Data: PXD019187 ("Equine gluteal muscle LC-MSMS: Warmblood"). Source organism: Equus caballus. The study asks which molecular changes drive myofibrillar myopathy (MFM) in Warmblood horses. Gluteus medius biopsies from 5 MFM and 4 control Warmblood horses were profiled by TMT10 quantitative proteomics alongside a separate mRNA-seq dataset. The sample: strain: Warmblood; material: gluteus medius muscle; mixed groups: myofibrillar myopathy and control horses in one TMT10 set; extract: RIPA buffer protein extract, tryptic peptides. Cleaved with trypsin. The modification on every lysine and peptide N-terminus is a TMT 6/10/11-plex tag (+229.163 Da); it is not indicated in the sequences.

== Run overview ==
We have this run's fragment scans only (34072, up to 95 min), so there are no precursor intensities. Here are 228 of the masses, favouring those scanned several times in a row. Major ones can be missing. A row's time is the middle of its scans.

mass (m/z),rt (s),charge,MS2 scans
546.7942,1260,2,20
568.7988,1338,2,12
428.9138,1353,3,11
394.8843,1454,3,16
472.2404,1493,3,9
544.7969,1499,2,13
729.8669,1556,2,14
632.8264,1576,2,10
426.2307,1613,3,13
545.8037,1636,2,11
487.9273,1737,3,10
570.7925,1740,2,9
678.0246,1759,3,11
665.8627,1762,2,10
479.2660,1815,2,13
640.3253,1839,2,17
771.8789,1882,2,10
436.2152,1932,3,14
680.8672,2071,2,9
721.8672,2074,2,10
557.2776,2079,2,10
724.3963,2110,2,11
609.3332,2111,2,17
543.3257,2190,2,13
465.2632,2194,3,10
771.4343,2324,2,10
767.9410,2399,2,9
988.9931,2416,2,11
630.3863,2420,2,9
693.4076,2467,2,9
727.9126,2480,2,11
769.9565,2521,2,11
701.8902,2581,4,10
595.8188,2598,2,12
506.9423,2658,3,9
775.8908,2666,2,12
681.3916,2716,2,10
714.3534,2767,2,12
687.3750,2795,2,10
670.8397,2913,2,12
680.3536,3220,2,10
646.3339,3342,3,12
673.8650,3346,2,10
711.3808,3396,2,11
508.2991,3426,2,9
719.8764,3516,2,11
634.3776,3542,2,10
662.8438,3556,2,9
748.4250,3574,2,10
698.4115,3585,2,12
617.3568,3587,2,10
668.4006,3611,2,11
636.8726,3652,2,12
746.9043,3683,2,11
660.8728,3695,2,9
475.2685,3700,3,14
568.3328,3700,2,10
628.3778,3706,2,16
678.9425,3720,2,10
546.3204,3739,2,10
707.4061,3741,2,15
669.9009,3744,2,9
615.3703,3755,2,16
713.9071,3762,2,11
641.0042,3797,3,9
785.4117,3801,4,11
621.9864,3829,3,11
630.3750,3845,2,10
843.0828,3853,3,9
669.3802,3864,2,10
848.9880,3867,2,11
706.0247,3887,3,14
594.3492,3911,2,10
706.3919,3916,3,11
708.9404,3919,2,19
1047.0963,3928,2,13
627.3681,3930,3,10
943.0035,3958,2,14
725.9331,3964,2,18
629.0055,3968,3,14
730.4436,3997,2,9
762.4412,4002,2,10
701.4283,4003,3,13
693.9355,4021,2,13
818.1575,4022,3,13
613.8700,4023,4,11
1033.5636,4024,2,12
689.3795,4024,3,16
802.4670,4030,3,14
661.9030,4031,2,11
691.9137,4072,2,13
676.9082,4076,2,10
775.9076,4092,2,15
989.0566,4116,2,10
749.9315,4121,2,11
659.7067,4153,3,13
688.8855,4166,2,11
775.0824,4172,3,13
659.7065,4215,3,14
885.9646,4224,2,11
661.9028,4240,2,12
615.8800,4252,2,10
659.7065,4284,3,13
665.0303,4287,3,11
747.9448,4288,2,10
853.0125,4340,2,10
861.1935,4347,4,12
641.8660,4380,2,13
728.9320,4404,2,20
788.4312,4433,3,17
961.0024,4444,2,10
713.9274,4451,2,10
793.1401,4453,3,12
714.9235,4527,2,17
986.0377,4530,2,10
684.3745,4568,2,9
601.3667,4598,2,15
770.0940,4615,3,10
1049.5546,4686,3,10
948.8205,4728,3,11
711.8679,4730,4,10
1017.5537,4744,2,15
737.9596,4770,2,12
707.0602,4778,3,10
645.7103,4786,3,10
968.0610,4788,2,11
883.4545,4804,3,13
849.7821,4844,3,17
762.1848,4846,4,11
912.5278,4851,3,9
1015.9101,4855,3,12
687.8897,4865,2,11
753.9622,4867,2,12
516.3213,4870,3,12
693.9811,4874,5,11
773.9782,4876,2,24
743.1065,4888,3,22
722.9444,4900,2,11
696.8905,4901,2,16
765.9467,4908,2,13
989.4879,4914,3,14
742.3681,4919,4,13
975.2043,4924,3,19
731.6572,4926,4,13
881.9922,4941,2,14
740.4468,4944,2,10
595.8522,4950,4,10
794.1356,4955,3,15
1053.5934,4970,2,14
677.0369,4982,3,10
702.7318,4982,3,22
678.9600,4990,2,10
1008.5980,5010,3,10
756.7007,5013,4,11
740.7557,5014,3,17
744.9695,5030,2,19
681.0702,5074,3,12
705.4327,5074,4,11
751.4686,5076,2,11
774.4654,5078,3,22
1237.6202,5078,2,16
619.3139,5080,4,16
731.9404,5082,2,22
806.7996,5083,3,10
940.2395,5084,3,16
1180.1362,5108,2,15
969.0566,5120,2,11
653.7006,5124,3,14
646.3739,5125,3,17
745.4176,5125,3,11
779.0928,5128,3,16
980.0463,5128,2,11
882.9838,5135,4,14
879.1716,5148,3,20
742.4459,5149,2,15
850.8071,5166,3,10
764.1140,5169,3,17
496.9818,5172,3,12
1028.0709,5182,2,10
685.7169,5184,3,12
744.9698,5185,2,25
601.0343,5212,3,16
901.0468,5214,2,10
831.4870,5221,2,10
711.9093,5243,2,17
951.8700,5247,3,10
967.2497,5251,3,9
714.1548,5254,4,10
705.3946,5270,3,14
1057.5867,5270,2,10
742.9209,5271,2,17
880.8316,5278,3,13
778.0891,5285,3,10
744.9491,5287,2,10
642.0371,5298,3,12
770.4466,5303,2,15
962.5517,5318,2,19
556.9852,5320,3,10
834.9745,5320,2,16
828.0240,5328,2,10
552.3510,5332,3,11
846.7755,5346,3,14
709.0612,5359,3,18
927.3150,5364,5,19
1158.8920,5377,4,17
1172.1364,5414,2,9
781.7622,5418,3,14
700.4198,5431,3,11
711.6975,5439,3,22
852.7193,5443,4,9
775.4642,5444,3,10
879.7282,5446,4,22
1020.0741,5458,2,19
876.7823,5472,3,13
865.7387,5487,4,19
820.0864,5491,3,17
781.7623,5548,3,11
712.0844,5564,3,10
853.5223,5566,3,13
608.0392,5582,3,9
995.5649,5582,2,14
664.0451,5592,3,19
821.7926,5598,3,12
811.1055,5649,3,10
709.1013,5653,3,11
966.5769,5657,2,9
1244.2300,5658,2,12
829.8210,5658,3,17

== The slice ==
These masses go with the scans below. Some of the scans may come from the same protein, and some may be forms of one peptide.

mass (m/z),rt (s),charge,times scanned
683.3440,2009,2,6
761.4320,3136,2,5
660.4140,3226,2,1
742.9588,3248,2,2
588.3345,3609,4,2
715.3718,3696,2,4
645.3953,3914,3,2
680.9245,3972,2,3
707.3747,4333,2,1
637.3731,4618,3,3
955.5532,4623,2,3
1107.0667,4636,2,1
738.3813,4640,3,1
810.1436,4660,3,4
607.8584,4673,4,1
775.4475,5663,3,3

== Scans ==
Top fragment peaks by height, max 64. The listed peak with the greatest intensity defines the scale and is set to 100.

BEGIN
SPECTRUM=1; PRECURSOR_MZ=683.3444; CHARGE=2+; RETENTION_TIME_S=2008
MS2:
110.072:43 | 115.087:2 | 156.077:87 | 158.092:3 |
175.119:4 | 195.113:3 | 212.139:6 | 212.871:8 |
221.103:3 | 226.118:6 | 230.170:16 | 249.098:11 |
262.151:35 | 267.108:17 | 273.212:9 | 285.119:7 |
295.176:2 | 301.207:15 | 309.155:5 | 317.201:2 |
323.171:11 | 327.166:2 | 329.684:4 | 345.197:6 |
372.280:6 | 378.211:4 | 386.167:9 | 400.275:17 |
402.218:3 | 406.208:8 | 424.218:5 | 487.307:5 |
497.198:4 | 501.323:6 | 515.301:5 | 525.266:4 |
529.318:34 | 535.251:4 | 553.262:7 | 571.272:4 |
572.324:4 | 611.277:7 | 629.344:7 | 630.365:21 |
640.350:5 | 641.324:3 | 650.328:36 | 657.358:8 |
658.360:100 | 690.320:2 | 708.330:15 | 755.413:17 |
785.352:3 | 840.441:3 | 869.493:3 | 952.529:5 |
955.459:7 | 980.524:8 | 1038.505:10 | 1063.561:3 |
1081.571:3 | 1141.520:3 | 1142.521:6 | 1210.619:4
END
Fragment assignments: H immonium 110.072, y1 156.077, int PP 195.113, int PQ 226.118, intact tag 230.170, y2-H2O 267.108, a1 273.212, y2 285.119, b1 301.207, int PQT-H2O 309.155, int PPQ 323.171, int PQT 327.166, a2 372.280, y3 386.167, b2 400.275, int PPQT 424.218, y4-NH3 497.198, a3 501.323, b3 529.318, int PPQTE 553.262, y5 611.277, a4 630.365, b4-H2O 640.350, b4 658.360, y6-H2O 690.320, y6 708.330, b5 755.413, a7 952.529, b7 980.524, b8-H2O 1063.561, b8 1081.571, b9 1210.619
Putative IDs:
1. AVEEPPQTEH, very high
From: Carboxylic ester hydrolase (LOC100050685, A0A9L0SFT5)
Further peaks fit a co-eluting peptide: DGLGGPGGM(+15.99)DSR, 2+, precursor 682.33. Ions: y1 175.119, y2 262.151, b2 402.218, b3 515.301, b4 572.324, b5 629.344, b8 840.441

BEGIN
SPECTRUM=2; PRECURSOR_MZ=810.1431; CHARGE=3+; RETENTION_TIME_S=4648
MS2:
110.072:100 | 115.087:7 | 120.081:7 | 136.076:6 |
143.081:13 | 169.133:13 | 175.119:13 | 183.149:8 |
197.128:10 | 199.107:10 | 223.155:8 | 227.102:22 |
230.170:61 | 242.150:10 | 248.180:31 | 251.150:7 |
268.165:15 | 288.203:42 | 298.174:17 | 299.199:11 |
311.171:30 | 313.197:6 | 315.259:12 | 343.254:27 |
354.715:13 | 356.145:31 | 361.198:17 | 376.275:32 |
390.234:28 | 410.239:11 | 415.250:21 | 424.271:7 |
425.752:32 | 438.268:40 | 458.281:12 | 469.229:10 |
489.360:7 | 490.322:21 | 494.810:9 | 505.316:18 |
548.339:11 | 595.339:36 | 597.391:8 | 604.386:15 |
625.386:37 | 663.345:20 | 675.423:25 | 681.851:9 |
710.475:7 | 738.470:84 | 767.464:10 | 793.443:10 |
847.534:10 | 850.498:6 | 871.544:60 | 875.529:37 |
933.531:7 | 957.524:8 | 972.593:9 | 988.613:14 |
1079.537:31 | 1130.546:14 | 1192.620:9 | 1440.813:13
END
Fragment assignments: H immonium 110.072, intact tag 230.170, int PVA 268.165, int TPV 298.174, int PEE 356.145, y1 376.275, b2 415.250, b6++ 438.268, int IPEE 469.229, b7++ 494.810, y2 505.316, a4 597.391, y3 604.386, b4 625.386, y4 675.423, a5 710.475, b5 738.470, a6 847.534, y6 871.544, b6 875.529, y7 972.593, b7 988.613, y11 1440.813
Putative IDs:
1. ANPILHIPEELTPVAVEK, very high
From: Carboxylic ester hydrolase (LOC100050685, A0A9L0SFT5)

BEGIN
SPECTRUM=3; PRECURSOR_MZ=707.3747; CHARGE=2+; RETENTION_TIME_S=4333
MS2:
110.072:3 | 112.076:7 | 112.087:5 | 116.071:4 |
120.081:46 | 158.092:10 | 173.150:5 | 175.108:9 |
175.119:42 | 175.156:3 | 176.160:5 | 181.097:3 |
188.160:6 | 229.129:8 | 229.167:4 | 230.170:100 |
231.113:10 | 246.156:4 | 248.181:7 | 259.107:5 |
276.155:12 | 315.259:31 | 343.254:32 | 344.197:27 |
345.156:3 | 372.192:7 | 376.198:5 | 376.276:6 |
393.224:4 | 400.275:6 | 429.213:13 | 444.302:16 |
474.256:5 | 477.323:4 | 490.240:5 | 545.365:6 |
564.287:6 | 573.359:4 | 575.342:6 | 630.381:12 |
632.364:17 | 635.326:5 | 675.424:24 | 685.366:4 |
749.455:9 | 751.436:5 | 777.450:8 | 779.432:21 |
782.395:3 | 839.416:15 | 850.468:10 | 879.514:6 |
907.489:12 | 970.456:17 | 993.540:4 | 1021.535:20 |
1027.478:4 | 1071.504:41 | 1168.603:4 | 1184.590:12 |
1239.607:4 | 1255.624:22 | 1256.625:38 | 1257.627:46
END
Fragment assignments: R-NH3 immonium 112.087, F immonium 120.081, y1-NH3 158.092, y1 175.119, y2-NH3 229.129, intact tag 230.170, y2 246.156, a1 315.259, b1 343.254, y3-NH3 376.198, y3 393.224, b2 444.302, y4-NH3 490.240, y5 564.287, b3 575.342, b4 632.364, y6 635.326, a5 751.436, b5 779.432, y7 782.395, y8 839.416, b6 850.468, b7 907.489, y9 970.456, a8 993.540, b8 1021.535, y10 1071.504, b9 1168.603
Putative IDs:
1. ITMGFAGNFAR, very high
From: Carboxylic ester hydrolase (LOC100050685, A0A9L0SFT5)

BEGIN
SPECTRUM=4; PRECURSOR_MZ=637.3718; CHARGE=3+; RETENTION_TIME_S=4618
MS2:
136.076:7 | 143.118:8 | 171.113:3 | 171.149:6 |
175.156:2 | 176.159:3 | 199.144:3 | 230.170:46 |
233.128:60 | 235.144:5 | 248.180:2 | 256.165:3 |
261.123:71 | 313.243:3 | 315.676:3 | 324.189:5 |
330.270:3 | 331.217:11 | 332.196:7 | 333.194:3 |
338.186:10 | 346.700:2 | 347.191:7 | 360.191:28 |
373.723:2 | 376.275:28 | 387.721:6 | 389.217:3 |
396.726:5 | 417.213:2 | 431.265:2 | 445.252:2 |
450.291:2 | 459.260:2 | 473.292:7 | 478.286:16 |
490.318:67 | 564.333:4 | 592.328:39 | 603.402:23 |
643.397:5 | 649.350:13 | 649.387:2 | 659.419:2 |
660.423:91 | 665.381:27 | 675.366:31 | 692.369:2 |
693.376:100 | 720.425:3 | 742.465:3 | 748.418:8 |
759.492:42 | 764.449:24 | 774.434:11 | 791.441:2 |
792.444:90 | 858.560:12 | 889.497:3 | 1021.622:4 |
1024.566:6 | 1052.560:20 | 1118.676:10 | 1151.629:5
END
Fragment assignments: Y immonium 136.076, int GL-CO 143.118, int GL 171.113, int VV-CO 171.149, int VV 199.144, intact tag 230.170, int PY-CO 233.128, int VVG 256.165, int PY 261.123, b1 331.217, int VPY 360.191, y1 376.275, a2 450.291, int VPYV 459.260, y2-NH3 473.292, b2 478.286, y2 490.318, a3 564.333, b3 592.328, y3 603.402, y4-NH3 643.397, y4 660.423, a4 665.381, b4-H2O 675.366, b4 693.376, y5-NH3 742.465, y5 759.492, a5 764.449, b5-H2O 774.434, b5 792.444, y6 858.560, b6 889.497, y7 1021.622, a7 1024.566, b7 1052.560, y8 1118.676, b8 1151.629
Putative IDs:
1. TFNTVPYVVGLNK, very high
From: Carboxylic ester hydrolase (LOC100050685, A0A9L0SFT5)

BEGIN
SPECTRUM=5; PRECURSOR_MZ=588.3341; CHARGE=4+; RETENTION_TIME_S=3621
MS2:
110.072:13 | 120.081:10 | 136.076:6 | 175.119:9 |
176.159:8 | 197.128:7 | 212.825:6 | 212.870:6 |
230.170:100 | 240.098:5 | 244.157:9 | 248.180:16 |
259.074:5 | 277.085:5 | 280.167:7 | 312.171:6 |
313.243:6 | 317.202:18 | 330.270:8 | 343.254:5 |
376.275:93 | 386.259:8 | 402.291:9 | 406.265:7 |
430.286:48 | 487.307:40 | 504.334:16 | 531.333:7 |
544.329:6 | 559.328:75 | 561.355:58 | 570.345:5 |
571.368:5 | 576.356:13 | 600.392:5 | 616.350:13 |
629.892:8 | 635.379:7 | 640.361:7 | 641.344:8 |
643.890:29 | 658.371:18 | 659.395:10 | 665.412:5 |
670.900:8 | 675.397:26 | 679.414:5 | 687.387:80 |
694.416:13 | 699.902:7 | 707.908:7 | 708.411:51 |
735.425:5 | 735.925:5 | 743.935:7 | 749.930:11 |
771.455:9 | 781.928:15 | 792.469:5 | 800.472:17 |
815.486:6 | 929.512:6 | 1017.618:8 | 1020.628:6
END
Fragment assignments: Y immonium 136.076, intact tag 230.170, y2-NH3++ 244.157, y1 376.275, y2-NH3 487.307, y2 504.334, y3-NH3 544.329, y3 561.355, y4-NH3 658.371, y4 675.397, y5-NH3 771.455, b12++ 781.928, b6 800.472
Putative IDs:
1. AVTELGRRSAEYLNGQK, high
From: MHC class II antigen (DRB, A0A0D3MU40)

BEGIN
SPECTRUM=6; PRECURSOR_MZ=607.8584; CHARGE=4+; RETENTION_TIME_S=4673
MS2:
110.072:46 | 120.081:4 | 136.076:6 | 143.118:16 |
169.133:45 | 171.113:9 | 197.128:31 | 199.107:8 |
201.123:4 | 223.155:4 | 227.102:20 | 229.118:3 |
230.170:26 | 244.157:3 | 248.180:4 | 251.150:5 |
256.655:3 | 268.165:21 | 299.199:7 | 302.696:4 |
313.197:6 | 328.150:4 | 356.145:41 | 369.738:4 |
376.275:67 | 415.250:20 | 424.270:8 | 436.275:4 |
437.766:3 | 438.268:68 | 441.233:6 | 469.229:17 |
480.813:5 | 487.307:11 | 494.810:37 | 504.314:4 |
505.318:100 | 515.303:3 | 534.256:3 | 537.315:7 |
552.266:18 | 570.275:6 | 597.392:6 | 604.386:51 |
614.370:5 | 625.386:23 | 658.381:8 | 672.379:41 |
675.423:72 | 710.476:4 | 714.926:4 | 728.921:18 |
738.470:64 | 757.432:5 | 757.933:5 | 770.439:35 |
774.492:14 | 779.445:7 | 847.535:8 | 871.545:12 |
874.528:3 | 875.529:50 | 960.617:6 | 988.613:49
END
Same neutral mass as scan 2, in a different charge state and at about the same time. Recurring here: scan 2's b6++, b7, b7++, y1, y2, y3, y4 and y6.
Fragment assignments: H immonium 110.072, int VA-CO 143.118, int PV-CO 169.133, int VA 171.113, int PV 197.128, int TP 199.107, int VE-CO 201.123, int LH-CO 223.155, int PE 227.102, int VE 229.118, intact tag 230.170, y2-H2O++ 244.157, int LH 251.150, int PVA 268.165, y3++ 302.696, int PEE 356.145, y1 376.275, b2 415.250, y6++ 436.275, b6++ 438.268, int ELTP 441.233, int IPEE 469.229, y2-H2O 487.307, b7++ 494.810, y2 505.318, int PEELT 570.275, a4 597.392, y3 604.386, b4 625.386, b10++ 672.379, y4 675.423, a5 710.476, b11++ 728.921, b5 738.470, b12-H2O++ 770.439, y5 774.492, b12++ 779.445, a6 847.535, y6 871.545, b6 875.529, a7 960.617, b7 988.613
Putative IDs:
1. ANPILHIPEELTPVAVEK, very high
From: Carboxylic ester hydrolase (LOC100050685, A0A9L0SFT5)

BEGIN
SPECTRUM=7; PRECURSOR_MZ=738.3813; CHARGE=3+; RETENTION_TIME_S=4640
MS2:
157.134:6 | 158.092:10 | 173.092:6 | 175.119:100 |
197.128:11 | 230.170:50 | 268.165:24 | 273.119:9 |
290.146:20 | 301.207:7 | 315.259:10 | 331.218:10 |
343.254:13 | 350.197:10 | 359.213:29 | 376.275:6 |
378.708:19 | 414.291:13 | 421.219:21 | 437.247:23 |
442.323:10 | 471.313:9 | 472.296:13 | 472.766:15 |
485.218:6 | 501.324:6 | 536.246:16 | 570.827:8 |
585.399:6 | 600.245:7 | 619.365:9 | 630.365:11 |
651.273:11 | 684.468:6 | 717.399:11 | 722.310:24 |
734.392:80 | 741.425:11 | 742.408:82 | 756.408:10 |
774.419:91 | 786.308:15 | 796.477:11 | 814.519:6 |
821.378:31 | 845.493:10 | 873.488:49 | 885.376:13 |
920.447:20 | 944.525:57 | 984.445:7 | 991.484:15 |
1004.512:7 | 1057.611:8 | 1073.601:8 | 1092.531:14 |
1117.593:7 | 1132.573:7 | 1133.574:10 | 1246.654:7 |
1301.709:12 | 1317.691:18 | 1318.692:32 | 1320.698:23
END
Fragment assignments: y1-NH3 158.092, y1 175.119, intact tag 230.170, b1 301.207, b2 414.291, y3-CH4SO 421.219, y3 485.218, b3 501.324, y4-CH4SO 536.246, y4 600.245, b4 630.365, y5-CH4SO 651.273, b5 717.399, y6-CH4SO 722.310, b6-H2O 756.408, b6 774.419, y6 786.308, y7-CH4SO 821.378, a7 845.493, b7 873.488, y7 885.376, y8-CH4SO 920.447, b8 944.525, y8 984.445, y9-CH4SO 991.484, b9 1057.611, y10-CH4SO 1092.531
Putative IDs:
1. AISESGVALTAVVADDYM(+15.99)R, very high
From: Carboxylic ester hydrolase (LOC100050685, A0A9L0SFT5)

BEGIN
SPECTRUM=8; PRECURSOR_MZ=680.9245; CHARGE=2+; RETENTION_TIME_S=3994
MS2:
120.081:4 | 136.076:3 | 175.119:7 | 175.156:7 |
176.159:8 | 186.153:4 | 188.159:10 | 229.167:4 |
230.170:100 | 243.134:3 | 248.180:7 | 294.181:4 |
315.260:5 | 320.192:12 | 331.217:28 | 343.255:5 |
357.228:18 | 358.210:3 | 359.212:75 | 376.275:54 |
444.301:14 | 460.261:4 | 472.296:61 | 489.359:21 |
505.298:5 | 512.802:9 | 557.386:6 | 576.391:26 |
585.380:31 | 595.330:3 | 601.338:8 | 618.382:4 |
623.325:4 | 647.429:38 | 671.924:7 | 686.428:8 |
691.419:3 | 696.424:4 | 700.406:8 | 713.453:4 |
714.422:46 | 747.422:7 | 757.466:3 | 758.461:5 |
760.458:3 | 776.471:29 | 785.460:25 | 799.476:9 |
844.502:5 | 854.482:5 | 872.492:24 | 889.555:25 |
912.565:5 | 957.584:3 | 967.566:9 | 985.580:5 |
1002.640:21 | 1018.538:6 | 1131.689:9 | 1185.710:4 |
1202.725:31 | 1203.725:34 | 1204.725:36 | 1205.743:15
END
Fragment assignments: intact tag 230.170, int LE 243.134, a1 331.217, b1 359.212, y1 376.275, a2 444.301, b2 472.296, y2 489.359, a3 557.386, y3 576.391, b3 585.380, y4 647.429, p-H2O++ 671.924, a4 686.428, b4 714.422, a5 757.466, y5-H2O 758.461, y5 776.471, b5 785.460, a6 844.502, b6-H2O 854.482, b6 872.492, y6 889.555, a7 957.584, b7-H2O 967.566, b7 985.580, y7 1002.640
Putative IDs:
1. ELLEASLK, very high
From: Carboxylic ester hydrolase (LOC100050685, A0A9L0SFT5)

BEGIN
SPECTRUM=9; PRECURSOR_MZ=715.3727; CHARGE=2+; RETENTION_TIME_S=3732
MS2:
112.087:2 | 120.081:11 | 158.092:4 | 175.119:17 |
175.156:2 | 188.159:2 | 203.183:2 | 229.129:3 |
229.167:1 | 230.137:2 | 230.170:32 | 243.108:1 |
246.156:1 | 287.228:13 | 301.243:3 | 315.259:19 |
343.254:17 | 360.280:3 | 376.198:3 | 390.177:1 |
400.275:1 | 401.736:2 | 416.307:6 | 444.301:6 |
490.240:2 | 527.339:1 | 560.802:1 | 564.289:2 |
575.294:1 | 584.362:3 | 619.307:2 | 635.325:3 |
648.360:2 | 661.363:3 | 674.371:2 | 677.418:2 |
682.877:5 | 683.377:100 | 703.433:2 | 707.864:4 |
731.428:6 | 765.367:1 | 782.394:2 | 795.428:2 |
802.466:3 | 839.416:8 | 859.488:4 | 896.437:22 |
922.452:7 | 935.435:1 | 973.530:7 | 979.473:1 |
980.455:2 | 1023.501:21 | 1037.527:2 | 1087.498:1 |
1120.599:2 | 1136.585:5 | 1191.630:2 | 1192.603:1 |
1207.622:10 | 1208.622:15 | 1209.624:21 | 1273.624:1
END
Against scan 3, this peptide measures about 16.00 Da heavier. The peaks in common include that scan's b1, b2, y1, y2, y5, y6, y7 and y8. Shifted by that mass: scan 3's b4 to 648.360, b5 to 795.428, b8 to 1037.527, y10 to 1087.498.
Fragment assignments: R-NH3 immonium 112.087, F immonium 120.081, y1-NH3 158.092, y1 175.119, y2-NH3 229.129, intact tag 230.170, int AGN 243.108, y2 246.156, a1 315.259, b1 343.254, y3-NH3 376.198, int FAGN 390.177, a2 416.307, b2 444.301, y4-NH3 490.240, b3-CH4SO 527.339, y5 564.289, b4-CH4SO 584.362, y6 635.325, b4 648.360, p-CH4SO++ 683.377, b5-CH4SO 731.428, y7-NH3 765.367, y7 782.394, b5 795.428, b6-CH4SO 802.466, y8 839.416, b7-CH4SO 859.488, y9-CH4SO 922.452, b8-CH4SO 973.530, y10-CH4SO 1023.501, b8 1037.527, y10 1087.498, b9-CH4SO 1120.599, b10-CH4SO 1191.630
Putative IDs:
1. ITM(+15.99)GFAGNFAR, very high
From: Carboxylic ester hydrolase (LOC100050685, A0A9L0SFT5)

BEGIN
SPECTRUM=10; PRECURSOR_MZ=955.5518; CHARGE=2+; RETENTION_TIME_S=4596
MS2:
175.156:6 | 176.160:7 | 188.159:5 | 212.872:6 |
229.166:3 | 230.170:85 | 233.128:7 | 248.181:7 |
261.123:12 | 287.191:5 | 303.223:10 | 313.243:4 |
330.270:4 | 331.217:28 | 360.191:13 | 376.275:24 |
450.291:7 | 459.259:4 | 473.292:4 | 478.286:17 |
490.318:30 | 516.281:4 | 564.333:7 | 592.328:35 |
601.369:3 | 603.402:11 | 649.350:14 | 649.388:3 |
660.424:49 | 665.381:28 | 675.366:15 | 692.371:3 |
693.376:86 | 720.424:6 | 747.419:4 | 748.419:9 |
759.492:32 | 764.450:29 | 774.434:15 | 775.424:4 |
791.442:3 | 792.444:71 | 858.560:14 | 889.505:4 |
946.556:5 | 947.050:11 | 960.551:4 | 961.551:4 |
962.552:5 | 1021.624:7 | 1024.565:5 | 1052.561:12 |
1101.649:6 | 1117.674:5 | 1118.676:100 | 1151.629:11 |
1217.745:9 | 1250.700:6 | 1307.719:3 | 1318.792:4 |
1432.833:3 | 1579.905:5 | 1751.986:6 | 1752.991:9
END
Same neutral mass as scan 4, in a different charge state and at about the same time. The peaks in common include scan 4's y1, y2, y3, y4, y5, y6, y7 and y8.
Fragment assignments: intact tag 230.170, int PY-CO 233.128, int PY 261.123, a1 303.223, b1 331.217, int VPY 360.191, y1 376.275, a2 450.291, int VPYV 459.259, y2-NH3 473.292, b2 478.286, y2 490.318, int PYVVG 516.281, a3 564.333, b3 592.328, y3 603.402, y4 660.424, a4 665.381, b4-H2O 675.366, b4 693.376, y5 759.492, a5 764.450, b5-H2O 774.434, b5-NH3 775.424, b5 792.444, y6 858.560, b6 889.505, p-H2O++ 946.556, p-NH3++ 947.050, y7 1021.624, a7 1024.565, b7 1052.561, y8-NH3 1101.649, y8 1118.676, b8 1151.629, y9 1217.745, b9 1250.700, b10 1307.719, y10 1318.792, y11 1432.833, y12 1579.905
Putative IDs:
1. TFNTVPYVVGLNK, very high
From: Carboxylic ester hydrolase (LOC100050685, A0A9L0SFT5)

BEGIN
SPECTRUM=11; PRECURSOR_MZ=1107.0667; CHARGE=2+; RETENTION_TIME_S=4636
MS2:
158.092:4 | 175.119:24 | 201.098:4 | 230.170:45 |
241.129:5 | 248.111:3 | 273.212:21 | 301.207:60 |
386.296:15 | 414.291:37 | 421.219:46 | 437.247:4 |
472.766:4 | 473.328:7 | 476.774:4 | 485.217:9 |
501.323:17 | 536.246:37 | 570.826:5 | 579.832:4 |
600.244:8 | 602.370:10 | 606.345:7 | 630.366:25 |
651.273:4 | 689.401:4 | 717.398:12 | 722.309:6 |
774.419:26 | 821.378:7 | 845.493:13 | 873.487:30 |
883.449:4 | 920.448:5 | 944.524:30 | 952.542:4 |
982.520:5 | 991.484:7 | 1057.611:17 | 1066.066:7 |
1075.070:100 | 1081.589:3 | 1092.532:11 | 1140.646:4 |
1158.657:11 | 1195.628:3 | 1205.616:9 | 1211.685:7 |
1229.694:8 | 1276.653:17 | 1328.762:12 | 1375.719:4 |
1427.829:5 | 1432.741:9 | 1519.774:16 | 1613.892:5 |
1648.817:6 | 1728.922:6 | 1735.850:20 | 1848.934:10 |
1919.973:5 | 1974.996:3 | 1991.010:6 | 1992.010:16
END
Same neutral mass as scan 7, in a different charge state and at about the same time. Recurring here: scan 7's b5, b6, b7, b8, b9, y1, y3 and y4.
Fragment assignments: y1-NH3 158.092, y1 175.119, intact tag 230.170, a1 273.212, b1 301.207, a2 386.296, b2 414.291, y3-CH4SO 421.219, a3 473.328, y3 485.217, b3 501.323, y4-CH4SO 536.246, y4 600.244, a4 602.370, b4 630.366, y5-CH4SO 651.273, a5 689.401, b5 717.398, y6-CH4SO 722.309, b6 774.419, y7-CH4SO 821.378, a7 845.493, b7 873.487, y8-CH4SO 920.448, b8 944.524, y9-CH4SO 991.484, b9 1057.611, p-CH4SO++ 1075.070, y10-CH4SO 1092.532, b10-H2O 1140.646, b10 1158.657, y11-CH4SO 1205.616, b11-H2O 1211.685, b11 1229.694, y12-CH4SO 1276.653, b12 1328.762, y13-CH4SO 1375.719, b13 1427.829, y14-CH4SO 1432.741, y15-CH4SO 1519.774, b15 1613.892, y16-CH4SO 1648.817, b16 1728.922, y17-CH4SO 1735.850, y18-CH4SO 1848.934
Putative IDs:
1. AISESGVALTAVVADDYM(+15.99)R, very high
From: Carboxylic ester hydrolase (LOC100050685, A0A9L0SFT5)

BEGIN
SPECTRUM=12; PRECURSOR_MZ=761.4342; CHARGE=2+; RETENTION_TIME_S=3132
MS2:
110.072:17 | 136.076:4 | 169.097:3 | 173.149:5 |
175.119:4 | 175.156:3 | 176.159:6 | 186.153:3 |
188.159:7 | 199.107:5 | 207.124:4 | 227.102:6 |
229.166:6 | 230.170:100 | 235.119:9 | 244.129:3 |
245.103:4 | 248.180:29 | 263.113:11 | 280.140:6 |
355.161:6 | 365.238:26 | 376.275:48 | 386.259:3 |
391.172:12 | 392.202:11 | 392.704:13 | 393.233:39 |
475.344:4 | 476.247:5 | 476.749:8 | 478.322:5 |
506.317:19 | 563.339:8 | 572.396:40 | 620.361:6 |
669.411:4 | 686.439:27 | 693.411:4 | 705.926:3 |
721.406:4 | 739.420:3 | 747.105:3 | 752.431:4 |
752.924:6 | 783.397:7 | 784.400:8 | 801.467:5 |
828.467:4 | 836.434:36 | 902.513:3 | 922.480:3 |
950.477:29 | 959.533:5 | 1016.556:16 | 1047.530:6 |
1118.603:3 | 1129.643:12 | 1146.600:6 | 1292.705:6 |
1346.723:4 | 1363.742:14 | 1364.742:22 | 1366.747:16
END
Fragment assignments: Y immonium 136.076, intact tag 230.170, a1 365.238, y1 376.275, b1 393.233, y2 475.344, a2 478.322, b2 506.317, b3 563.339, y3 572.396, b4 620.361, y4-NH3 669.411, y4 686.439, a5 693.411, b5 721.406, p-H2O++ 752.431, p-NH3++ 752.924, y5 801.467, b6 836.434, y6 902.513, a7 922.480, b7 950.477, y7 959.533, y8 1016.556, b8 1047.530, a9 1118.603, y9 1129.643, b9 1146.600
Putative IDs:
1. YLGGTDNPVK, very high
From: Carboxylic ester hydrolase (LOC100050685, A0A9L0SFT5)

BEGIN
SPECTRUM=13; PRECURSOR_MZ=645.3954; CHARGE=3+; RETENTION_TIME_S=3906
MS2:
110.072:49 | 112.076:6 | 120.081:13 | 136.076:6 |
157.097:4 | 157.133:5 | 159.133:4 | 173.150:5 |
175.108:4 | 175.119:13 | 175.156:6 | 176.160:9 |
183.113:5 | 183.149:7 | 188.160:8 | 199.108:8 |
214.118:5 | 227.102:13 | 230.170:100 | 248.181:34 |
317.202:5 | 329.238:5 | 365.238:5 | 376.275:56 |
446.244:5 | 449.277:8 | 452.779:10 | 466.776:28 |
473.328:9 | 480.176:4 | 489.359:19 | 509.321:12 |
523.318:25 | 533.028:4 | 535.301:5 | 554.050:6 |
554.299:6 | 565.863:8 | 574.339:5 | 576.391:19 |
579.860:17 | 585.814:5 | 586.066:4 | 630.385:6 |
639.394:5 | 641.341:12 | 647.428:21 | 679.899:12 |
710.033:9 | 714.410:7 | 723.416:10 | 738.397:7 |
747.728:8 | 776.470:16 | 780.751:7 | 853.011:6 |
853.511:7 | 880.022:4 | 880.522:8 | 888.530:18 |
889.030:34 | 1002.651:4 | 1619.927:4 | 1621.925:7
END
Against scan 8, this peptide measures about 573.33 Da heavier. Recurring here: scan 8's y1, y2, y3, y4 and y5.
Fragment assignments: intact tag 230.170, b1 317.202, y1 376.275, b2 446.244, b4++ 466.776, y2 489.359, b5++ 523.318, y3 576.391, b6++ 579.860, p-H2O+++ 639.394, y4 647.428, b8++ 679.899, b9-H2O++ 714.410, b9++ 723.416, y5 776.470
Putative IDs:
1. SEKELLEASLK, very high
From: Carboxylic ester hydrolase (LOC100050685, A0A9L0SFT5)

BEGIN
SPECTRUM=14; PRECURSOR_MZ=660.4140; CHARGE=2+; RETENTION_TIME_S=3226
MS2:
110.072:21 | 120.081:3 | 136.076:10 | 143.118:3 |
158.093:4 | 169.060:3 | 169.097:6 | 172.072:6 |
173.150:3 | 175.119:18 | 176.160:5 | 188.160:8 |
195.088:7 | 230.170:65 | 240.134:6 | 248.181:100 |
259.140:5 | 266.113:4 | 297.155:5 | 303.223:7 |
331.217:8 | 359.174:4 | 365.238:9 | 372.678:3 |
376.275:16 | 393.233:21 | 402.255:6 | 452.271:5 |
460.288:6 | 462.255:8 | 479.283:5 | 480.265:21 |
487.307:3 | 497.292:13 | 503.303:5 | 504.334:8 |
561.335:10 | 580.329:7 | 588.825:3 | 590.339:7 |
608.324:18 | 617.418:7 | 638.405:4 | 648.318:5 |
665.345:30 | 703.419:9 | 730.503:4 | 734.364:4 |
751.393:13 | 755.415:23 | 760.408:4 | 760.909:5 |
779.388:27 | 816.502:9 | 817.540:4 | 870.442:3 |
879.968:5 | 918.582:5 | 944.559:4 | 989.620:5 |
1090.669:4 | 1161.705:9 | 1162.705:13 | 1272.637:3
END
Fragment assignments: intact tag 230.170, a1 303.223, b1 331.217, y1 376.275, b2 402.255, y2-NH3 487.307, b3 503.303, y2 504.334, b4 590.339, y3 617.418, b5 703.419, y4 730.503, b6 816.502, y5 817.540, y6 918.582, b7 944.559, y7 989.620
Putative IDs:
1. TATSLLQK, very high
From: Carboxylic ester hydrolase (LOC100050685, A0A9L0SFT5)

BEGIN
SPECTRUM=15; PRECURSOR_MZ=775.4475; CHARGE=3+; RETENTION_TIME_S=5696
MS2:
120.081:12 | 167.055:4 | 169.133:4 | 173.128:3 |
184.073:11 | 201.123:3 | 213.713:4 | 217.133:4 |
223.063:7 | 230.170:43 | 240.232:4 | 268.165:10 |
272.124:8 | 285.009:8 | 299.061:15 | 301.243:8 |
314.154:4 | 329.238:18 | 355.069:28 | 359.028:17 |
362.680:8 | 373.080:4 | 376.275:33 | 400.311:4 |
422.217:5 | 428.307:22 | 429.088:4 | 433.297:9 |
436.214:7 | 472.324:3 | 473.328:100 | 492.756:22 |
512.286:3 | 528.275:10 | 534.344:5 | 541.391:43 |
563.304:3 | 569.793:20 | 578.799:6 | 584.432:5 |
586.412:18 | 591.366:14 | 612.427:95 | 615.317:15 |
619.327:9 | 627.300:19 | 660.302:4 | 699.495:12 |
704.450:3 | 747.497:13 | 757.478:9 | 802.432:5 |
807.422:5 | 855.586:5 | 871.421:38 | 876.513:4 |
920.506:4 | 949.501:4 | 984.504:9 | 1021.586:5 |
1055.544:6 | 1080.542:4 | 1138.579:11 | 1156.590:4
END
Fragment assignments: F immonium 120.081, intact tag 230.170, int VDG 272.124, y1 376.275, y2 473.328, b3-CH4SO 563.304, y3 586.412, b3 627.300, y4 699.495, b5-CH4SO 807.422, y6 855.586, b5 871.421, b6-CH4SO 920.506, b6 984.504, b7 1055.544, b8-H2O 1138.579, b8 1156.590
Putative IDs:
1. M(+15.99)SYPFLATVVDGVLLPK, very high
From: Carboxylic ester hydrolase (LOC100050685, A0A9L0SFT5)
Further peaks fit a co-eluting peptide: LAMQEFMILPVGASSFK, 3+, precursor 776.43. Ions: b5 802.432, b6 949.501, y8 1021.586, b7 1080.542

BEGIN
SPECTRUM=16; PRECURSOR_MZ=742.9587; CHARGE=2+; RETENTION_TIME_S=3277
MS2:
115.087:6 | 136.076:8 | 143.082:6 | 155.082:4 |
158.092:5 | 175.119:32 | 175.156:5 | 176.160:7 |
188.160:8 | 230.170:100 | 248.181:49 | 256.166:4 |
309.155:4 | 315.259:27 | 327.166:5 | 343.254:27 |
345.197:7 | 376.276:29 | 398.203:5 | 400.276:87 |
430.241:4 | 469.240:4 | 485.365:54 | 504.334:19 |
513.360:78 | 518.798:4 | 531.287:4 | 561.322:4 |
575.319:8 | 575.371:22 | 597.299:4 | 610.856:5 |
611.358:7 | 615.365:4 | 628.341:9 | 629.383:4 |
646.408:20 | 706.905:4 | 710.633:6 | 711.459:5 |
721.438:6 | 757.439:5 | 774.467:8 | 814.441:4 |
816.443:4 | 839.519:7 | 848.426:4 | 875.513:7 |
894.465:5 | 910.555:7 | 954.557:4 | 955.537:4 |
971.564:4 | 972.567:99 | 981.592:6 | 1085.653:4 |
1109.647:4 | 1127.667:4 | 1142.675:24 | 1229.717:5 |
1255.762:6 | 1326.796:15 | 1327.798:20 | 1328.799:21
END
Fragment assignments: int AA-CO 115.087, int AA 143.082, intact tag 230.170, int PTQ-H2O 309.155, a1 315.259, int PTQ 327.166, b1 343.254, y1 376.276, int PTQA 398.203, b2 400.276, int PTQAA 469.240, a3 485.365, y2 504.334, b3 513.360, y3 575.371, int PTQAAQ 597.299, y4-NH3 629.383, y4 646.408, b5 711.459, y5-NH3 757.439, y5 774.467, b6 839.519, y6 875.513, b7 910.555, y7-H2O 954.557, y7-NH3 955.537, y7 972.567, b8 981.592, y8 1085.653, b9 1109.647, y9 1142.675
Putative IDs:
1. IGIPTQAAQK, very high
From: Carboxylic ester hydrolase (LOC100050685, A0A9L0SFT5)

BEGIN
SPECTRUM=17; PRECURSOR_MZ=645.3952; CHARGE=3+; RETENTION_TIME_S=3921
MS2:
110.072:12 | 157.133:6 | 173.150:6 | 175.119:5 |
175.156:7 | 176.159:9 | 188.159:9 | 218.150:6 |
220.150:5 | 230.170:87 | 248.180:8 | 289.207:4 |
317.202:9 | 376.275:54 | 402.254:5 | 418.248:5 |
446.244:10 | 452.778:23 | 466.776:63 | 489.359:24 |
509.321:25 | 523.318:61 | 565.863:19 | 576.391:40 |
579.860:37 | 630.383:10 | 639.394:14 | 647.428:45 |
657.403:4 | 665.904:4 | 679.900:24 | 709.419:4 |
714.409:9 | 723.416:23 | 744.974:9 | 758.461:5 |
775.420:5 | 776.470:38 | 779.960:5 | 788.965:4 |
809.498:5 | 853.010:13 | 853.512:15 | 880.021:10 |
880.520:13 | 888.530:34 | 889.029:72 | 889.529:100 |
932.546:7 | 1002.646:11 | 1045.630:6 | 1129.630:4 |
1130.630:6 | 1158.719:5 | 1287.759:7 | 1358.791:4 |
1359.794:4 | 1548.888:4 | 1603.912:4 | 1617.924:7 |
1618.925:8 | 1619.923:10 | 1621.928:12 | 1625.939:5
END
The same precursor as scan 13 and at about the same time. Recurring here: that scan's b6++, b8++, b9++, y1, y2, y3, y4 and y5.
Fragment assignments: intact tag 230.170, a1 289.207, b1 317.202, y1 376.275, b3++ 402.254, a2 418.248, b2 446.244, b4++ 466.776, y2 489.359, b5++ 523.318, y3 576.391, b6++ 579.860, p-H2O+++ 639.394, y4 647.428, b8++ 679.900, b9-H2O++ 714.409, b9++ 723.416, y9++ 744.974, y5-H2O 758.461, y5 776.470, b10++ 779.960, y10++ 809.498, b4 932.546, y7 1002.646, b5 1045.630, b6 1158.719, b7 1287.759, b8 1358.791, b8 M+1 1359.794
Putative IDs:
1. SEKELLEASLK, very high
From: Carboxylic ester hydrolase (LOC100050685, A0A9L0SFT5)

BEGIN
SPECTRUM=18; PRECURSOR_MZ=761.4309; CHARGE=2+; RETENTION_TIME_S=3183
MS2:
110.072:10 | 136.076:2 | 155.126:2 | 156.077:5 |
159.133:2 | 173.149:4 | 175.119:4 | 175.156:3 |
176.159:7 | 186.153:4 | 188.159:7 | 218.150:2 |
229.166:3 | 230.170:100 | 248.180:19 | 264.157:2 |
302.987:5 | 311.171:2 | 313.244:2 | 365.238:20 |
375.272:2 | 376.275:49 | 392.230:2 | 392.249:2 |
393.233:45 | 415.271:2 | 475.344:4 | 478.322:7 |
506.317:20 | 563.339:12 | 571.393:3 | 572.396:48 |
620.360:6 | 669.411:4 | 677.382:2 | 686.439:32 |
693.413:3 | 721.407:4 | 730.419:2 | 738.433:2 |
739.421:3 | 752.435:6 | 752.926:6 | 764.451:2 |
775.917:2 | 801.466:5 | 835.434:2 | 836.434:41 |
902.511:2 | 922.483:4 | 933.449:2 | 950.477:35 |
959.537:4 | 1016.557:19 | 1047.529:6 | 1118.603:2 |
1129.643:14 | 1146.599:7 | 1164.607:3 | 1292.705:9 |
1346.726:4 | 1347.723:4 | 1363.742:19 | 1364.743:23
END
The same precursor as scan 12. Recurring here: that scan's y2, y3, y4, y5, y6, y7, y8 and y9.
Fragment assignments: Y immonium 136.076, intact tag 230.170, int NPV 311.171, a1 365.238, y1 376.275, y5-H2O++ 392.230, b1 393.233, y2 475.344, a2 478.322, b2 506.317, b3 563.339, y3 572.396, b4 620.360, y4-NH3 669.411, y4 686.439, a5 693.413, b5 721.407, p-H2O++ 752.435, p-NH3++ 752.926, y5 801.466, b6 836.434, y6 902.511, a7 922.483, b7-NH3 933.449, b7 950.477, y7 959.537, y8 1016.557, b8 1047.529, a9 1118.603, y9 1129.643, b9 1146.599
Putative IDs:
1. YLGGTDNPVK, very high
From: Carboxylic ester hydrolase (LOC100050685, A0A9L0SFT5)

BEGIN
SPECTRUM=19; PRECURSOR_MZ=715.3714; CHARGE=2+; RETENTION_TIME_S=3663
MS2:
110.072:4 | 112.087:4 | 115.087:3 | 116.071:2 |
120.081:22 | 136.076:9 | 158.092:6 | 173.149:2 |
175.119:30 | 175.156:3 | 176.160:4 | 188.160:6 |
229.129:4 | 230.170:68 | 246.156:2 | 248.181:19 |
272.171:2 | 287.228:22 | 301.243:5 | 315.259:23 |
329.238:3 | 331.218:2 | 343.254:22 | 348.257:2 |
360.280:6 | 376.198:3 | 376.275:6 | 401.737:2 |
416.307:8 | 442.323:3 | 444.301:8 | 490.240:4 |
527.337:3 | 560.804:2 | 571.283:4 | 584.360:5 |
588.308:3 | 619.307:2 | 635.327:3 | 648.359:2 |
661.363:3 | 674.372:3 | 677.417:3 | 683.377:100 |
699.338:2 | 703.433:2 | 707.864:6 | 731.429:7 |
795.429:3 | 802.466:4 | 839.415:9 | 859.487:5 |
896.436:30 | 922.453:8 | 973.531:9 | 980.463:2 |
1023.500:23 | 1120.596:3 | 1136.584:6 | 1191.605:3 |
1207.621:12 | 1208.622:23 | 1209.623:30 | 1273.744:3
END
Same precursor as scan 9. The peaks in common include scan 9's b1, b2, b4, b5, y1, y2, y6 and y8.
Fragment assignments: R-NH3 immonium 112.087, F immonium 120.081, y1-NH3 158.092, y1 175.119, y2-NH3 229.129, intact tag 230.170, y2 246.156, a1 315.259, b1 343.254, y3-NH3 376.198, a2 416.307, b2 444.301, y4-NH3 490.240, b3-CH4SO 527.337, b4-CH4SO 584.360, y6 635.327, b4 648.359, p-CH4SO++ 683.377, b5-CH4SO 731.429, b5 795.429, b6-CH4SO 802.466, y8 839.415, b7-CH4SO 859.487, y9-CH4SO 922.453, b8-CH4SO 973.531, y10-CH4SO 1023.500, b9-CH4SO 1120.596
Putative IDs:
1. ITM(+15.99)GFAGNFAR, very high
From: Carboxylic ester hydrolase (LOC100050685, A0A9L0SFT5)

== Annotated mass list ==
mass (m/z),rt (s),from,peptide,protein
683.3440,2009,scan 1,AVEEPPQTEH,Carboxylic ester hydrolase (A0A9L0SFT5)
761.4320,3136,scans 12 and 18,YLGGTDNPVK,Carboxylic ester hydrolase (A0A9L0SFT5)
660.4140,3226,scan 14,TATSLLQK,Carboxylic ester hydrolase (A0A9L0SFT5)
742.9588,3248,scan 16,IGIPTQAAQK,Carboxylic ester hydrolase (A0A9L0SFT5)
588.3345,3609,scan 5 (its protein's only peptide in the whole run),AVTELGRRSAEYLNGQK,DRB (rests on one peptide)
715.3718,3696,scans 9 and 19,ITM(+15.99)GFAGNFAR,Carboxylic ester hydrolase (A0A9L0SFT5)
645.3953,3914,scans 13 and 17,SEKELLEASLK,Carboxylic ester hydrolase (A0A9L0SFT5)
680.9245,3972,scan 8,ELLEASLK,Carboxylic ester hydrolase (A0A9L0SFT5)
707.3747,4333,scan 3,ITMGFAGNFAR,Carboxylic ester hydrolase (A0A9L0SFT5)
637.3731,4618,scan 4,TFNTVPYVVGLNK,Carboxylic ester hydrolase (A0A9L0SFT5)
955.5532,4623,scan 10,TFNTVPYVVGLNK,Carboxylic ester hydrolase (A0A9L0SFT5)
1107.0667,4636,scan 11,AISESGVALTAVVADDYM(+15.99)R,Carboxylic ester hydrolase (A0A9L0SFT5)
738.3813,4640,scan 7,AISESGVALTAVVADDYM(+15.99)R,Carboxylic ester hydrolase (A0A9L0SFT5)
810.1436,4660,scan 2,ANPILHIPEELTPVAVEK,Carboxylic ester hydrolase (A0A9L0SFT5)
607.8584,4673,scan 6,ANPILHIPEELTPVAVEK,Carboxylic ester hydrolase (A0A9L0SFT5)
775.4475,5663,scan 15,M(+15.99)SYPFLATVVDGVLLPK,Carboxylic ester hydrolase (A0A9L0SFT5)

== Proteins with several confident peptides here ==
- Scans 1, 2, 3, 4, 6, 7, 8, 9, 10, 11, 12, 13, 14, 15, 16, 17, 18 and 19: 11 peptides of Carboxylic ester hydrolase (LOC100050685, A0A9L0SFT5). These scans cover residues 244-262, 290-317, 327-339, 363-398, 481-491, 515-524 and 541-550 of its 550 residues.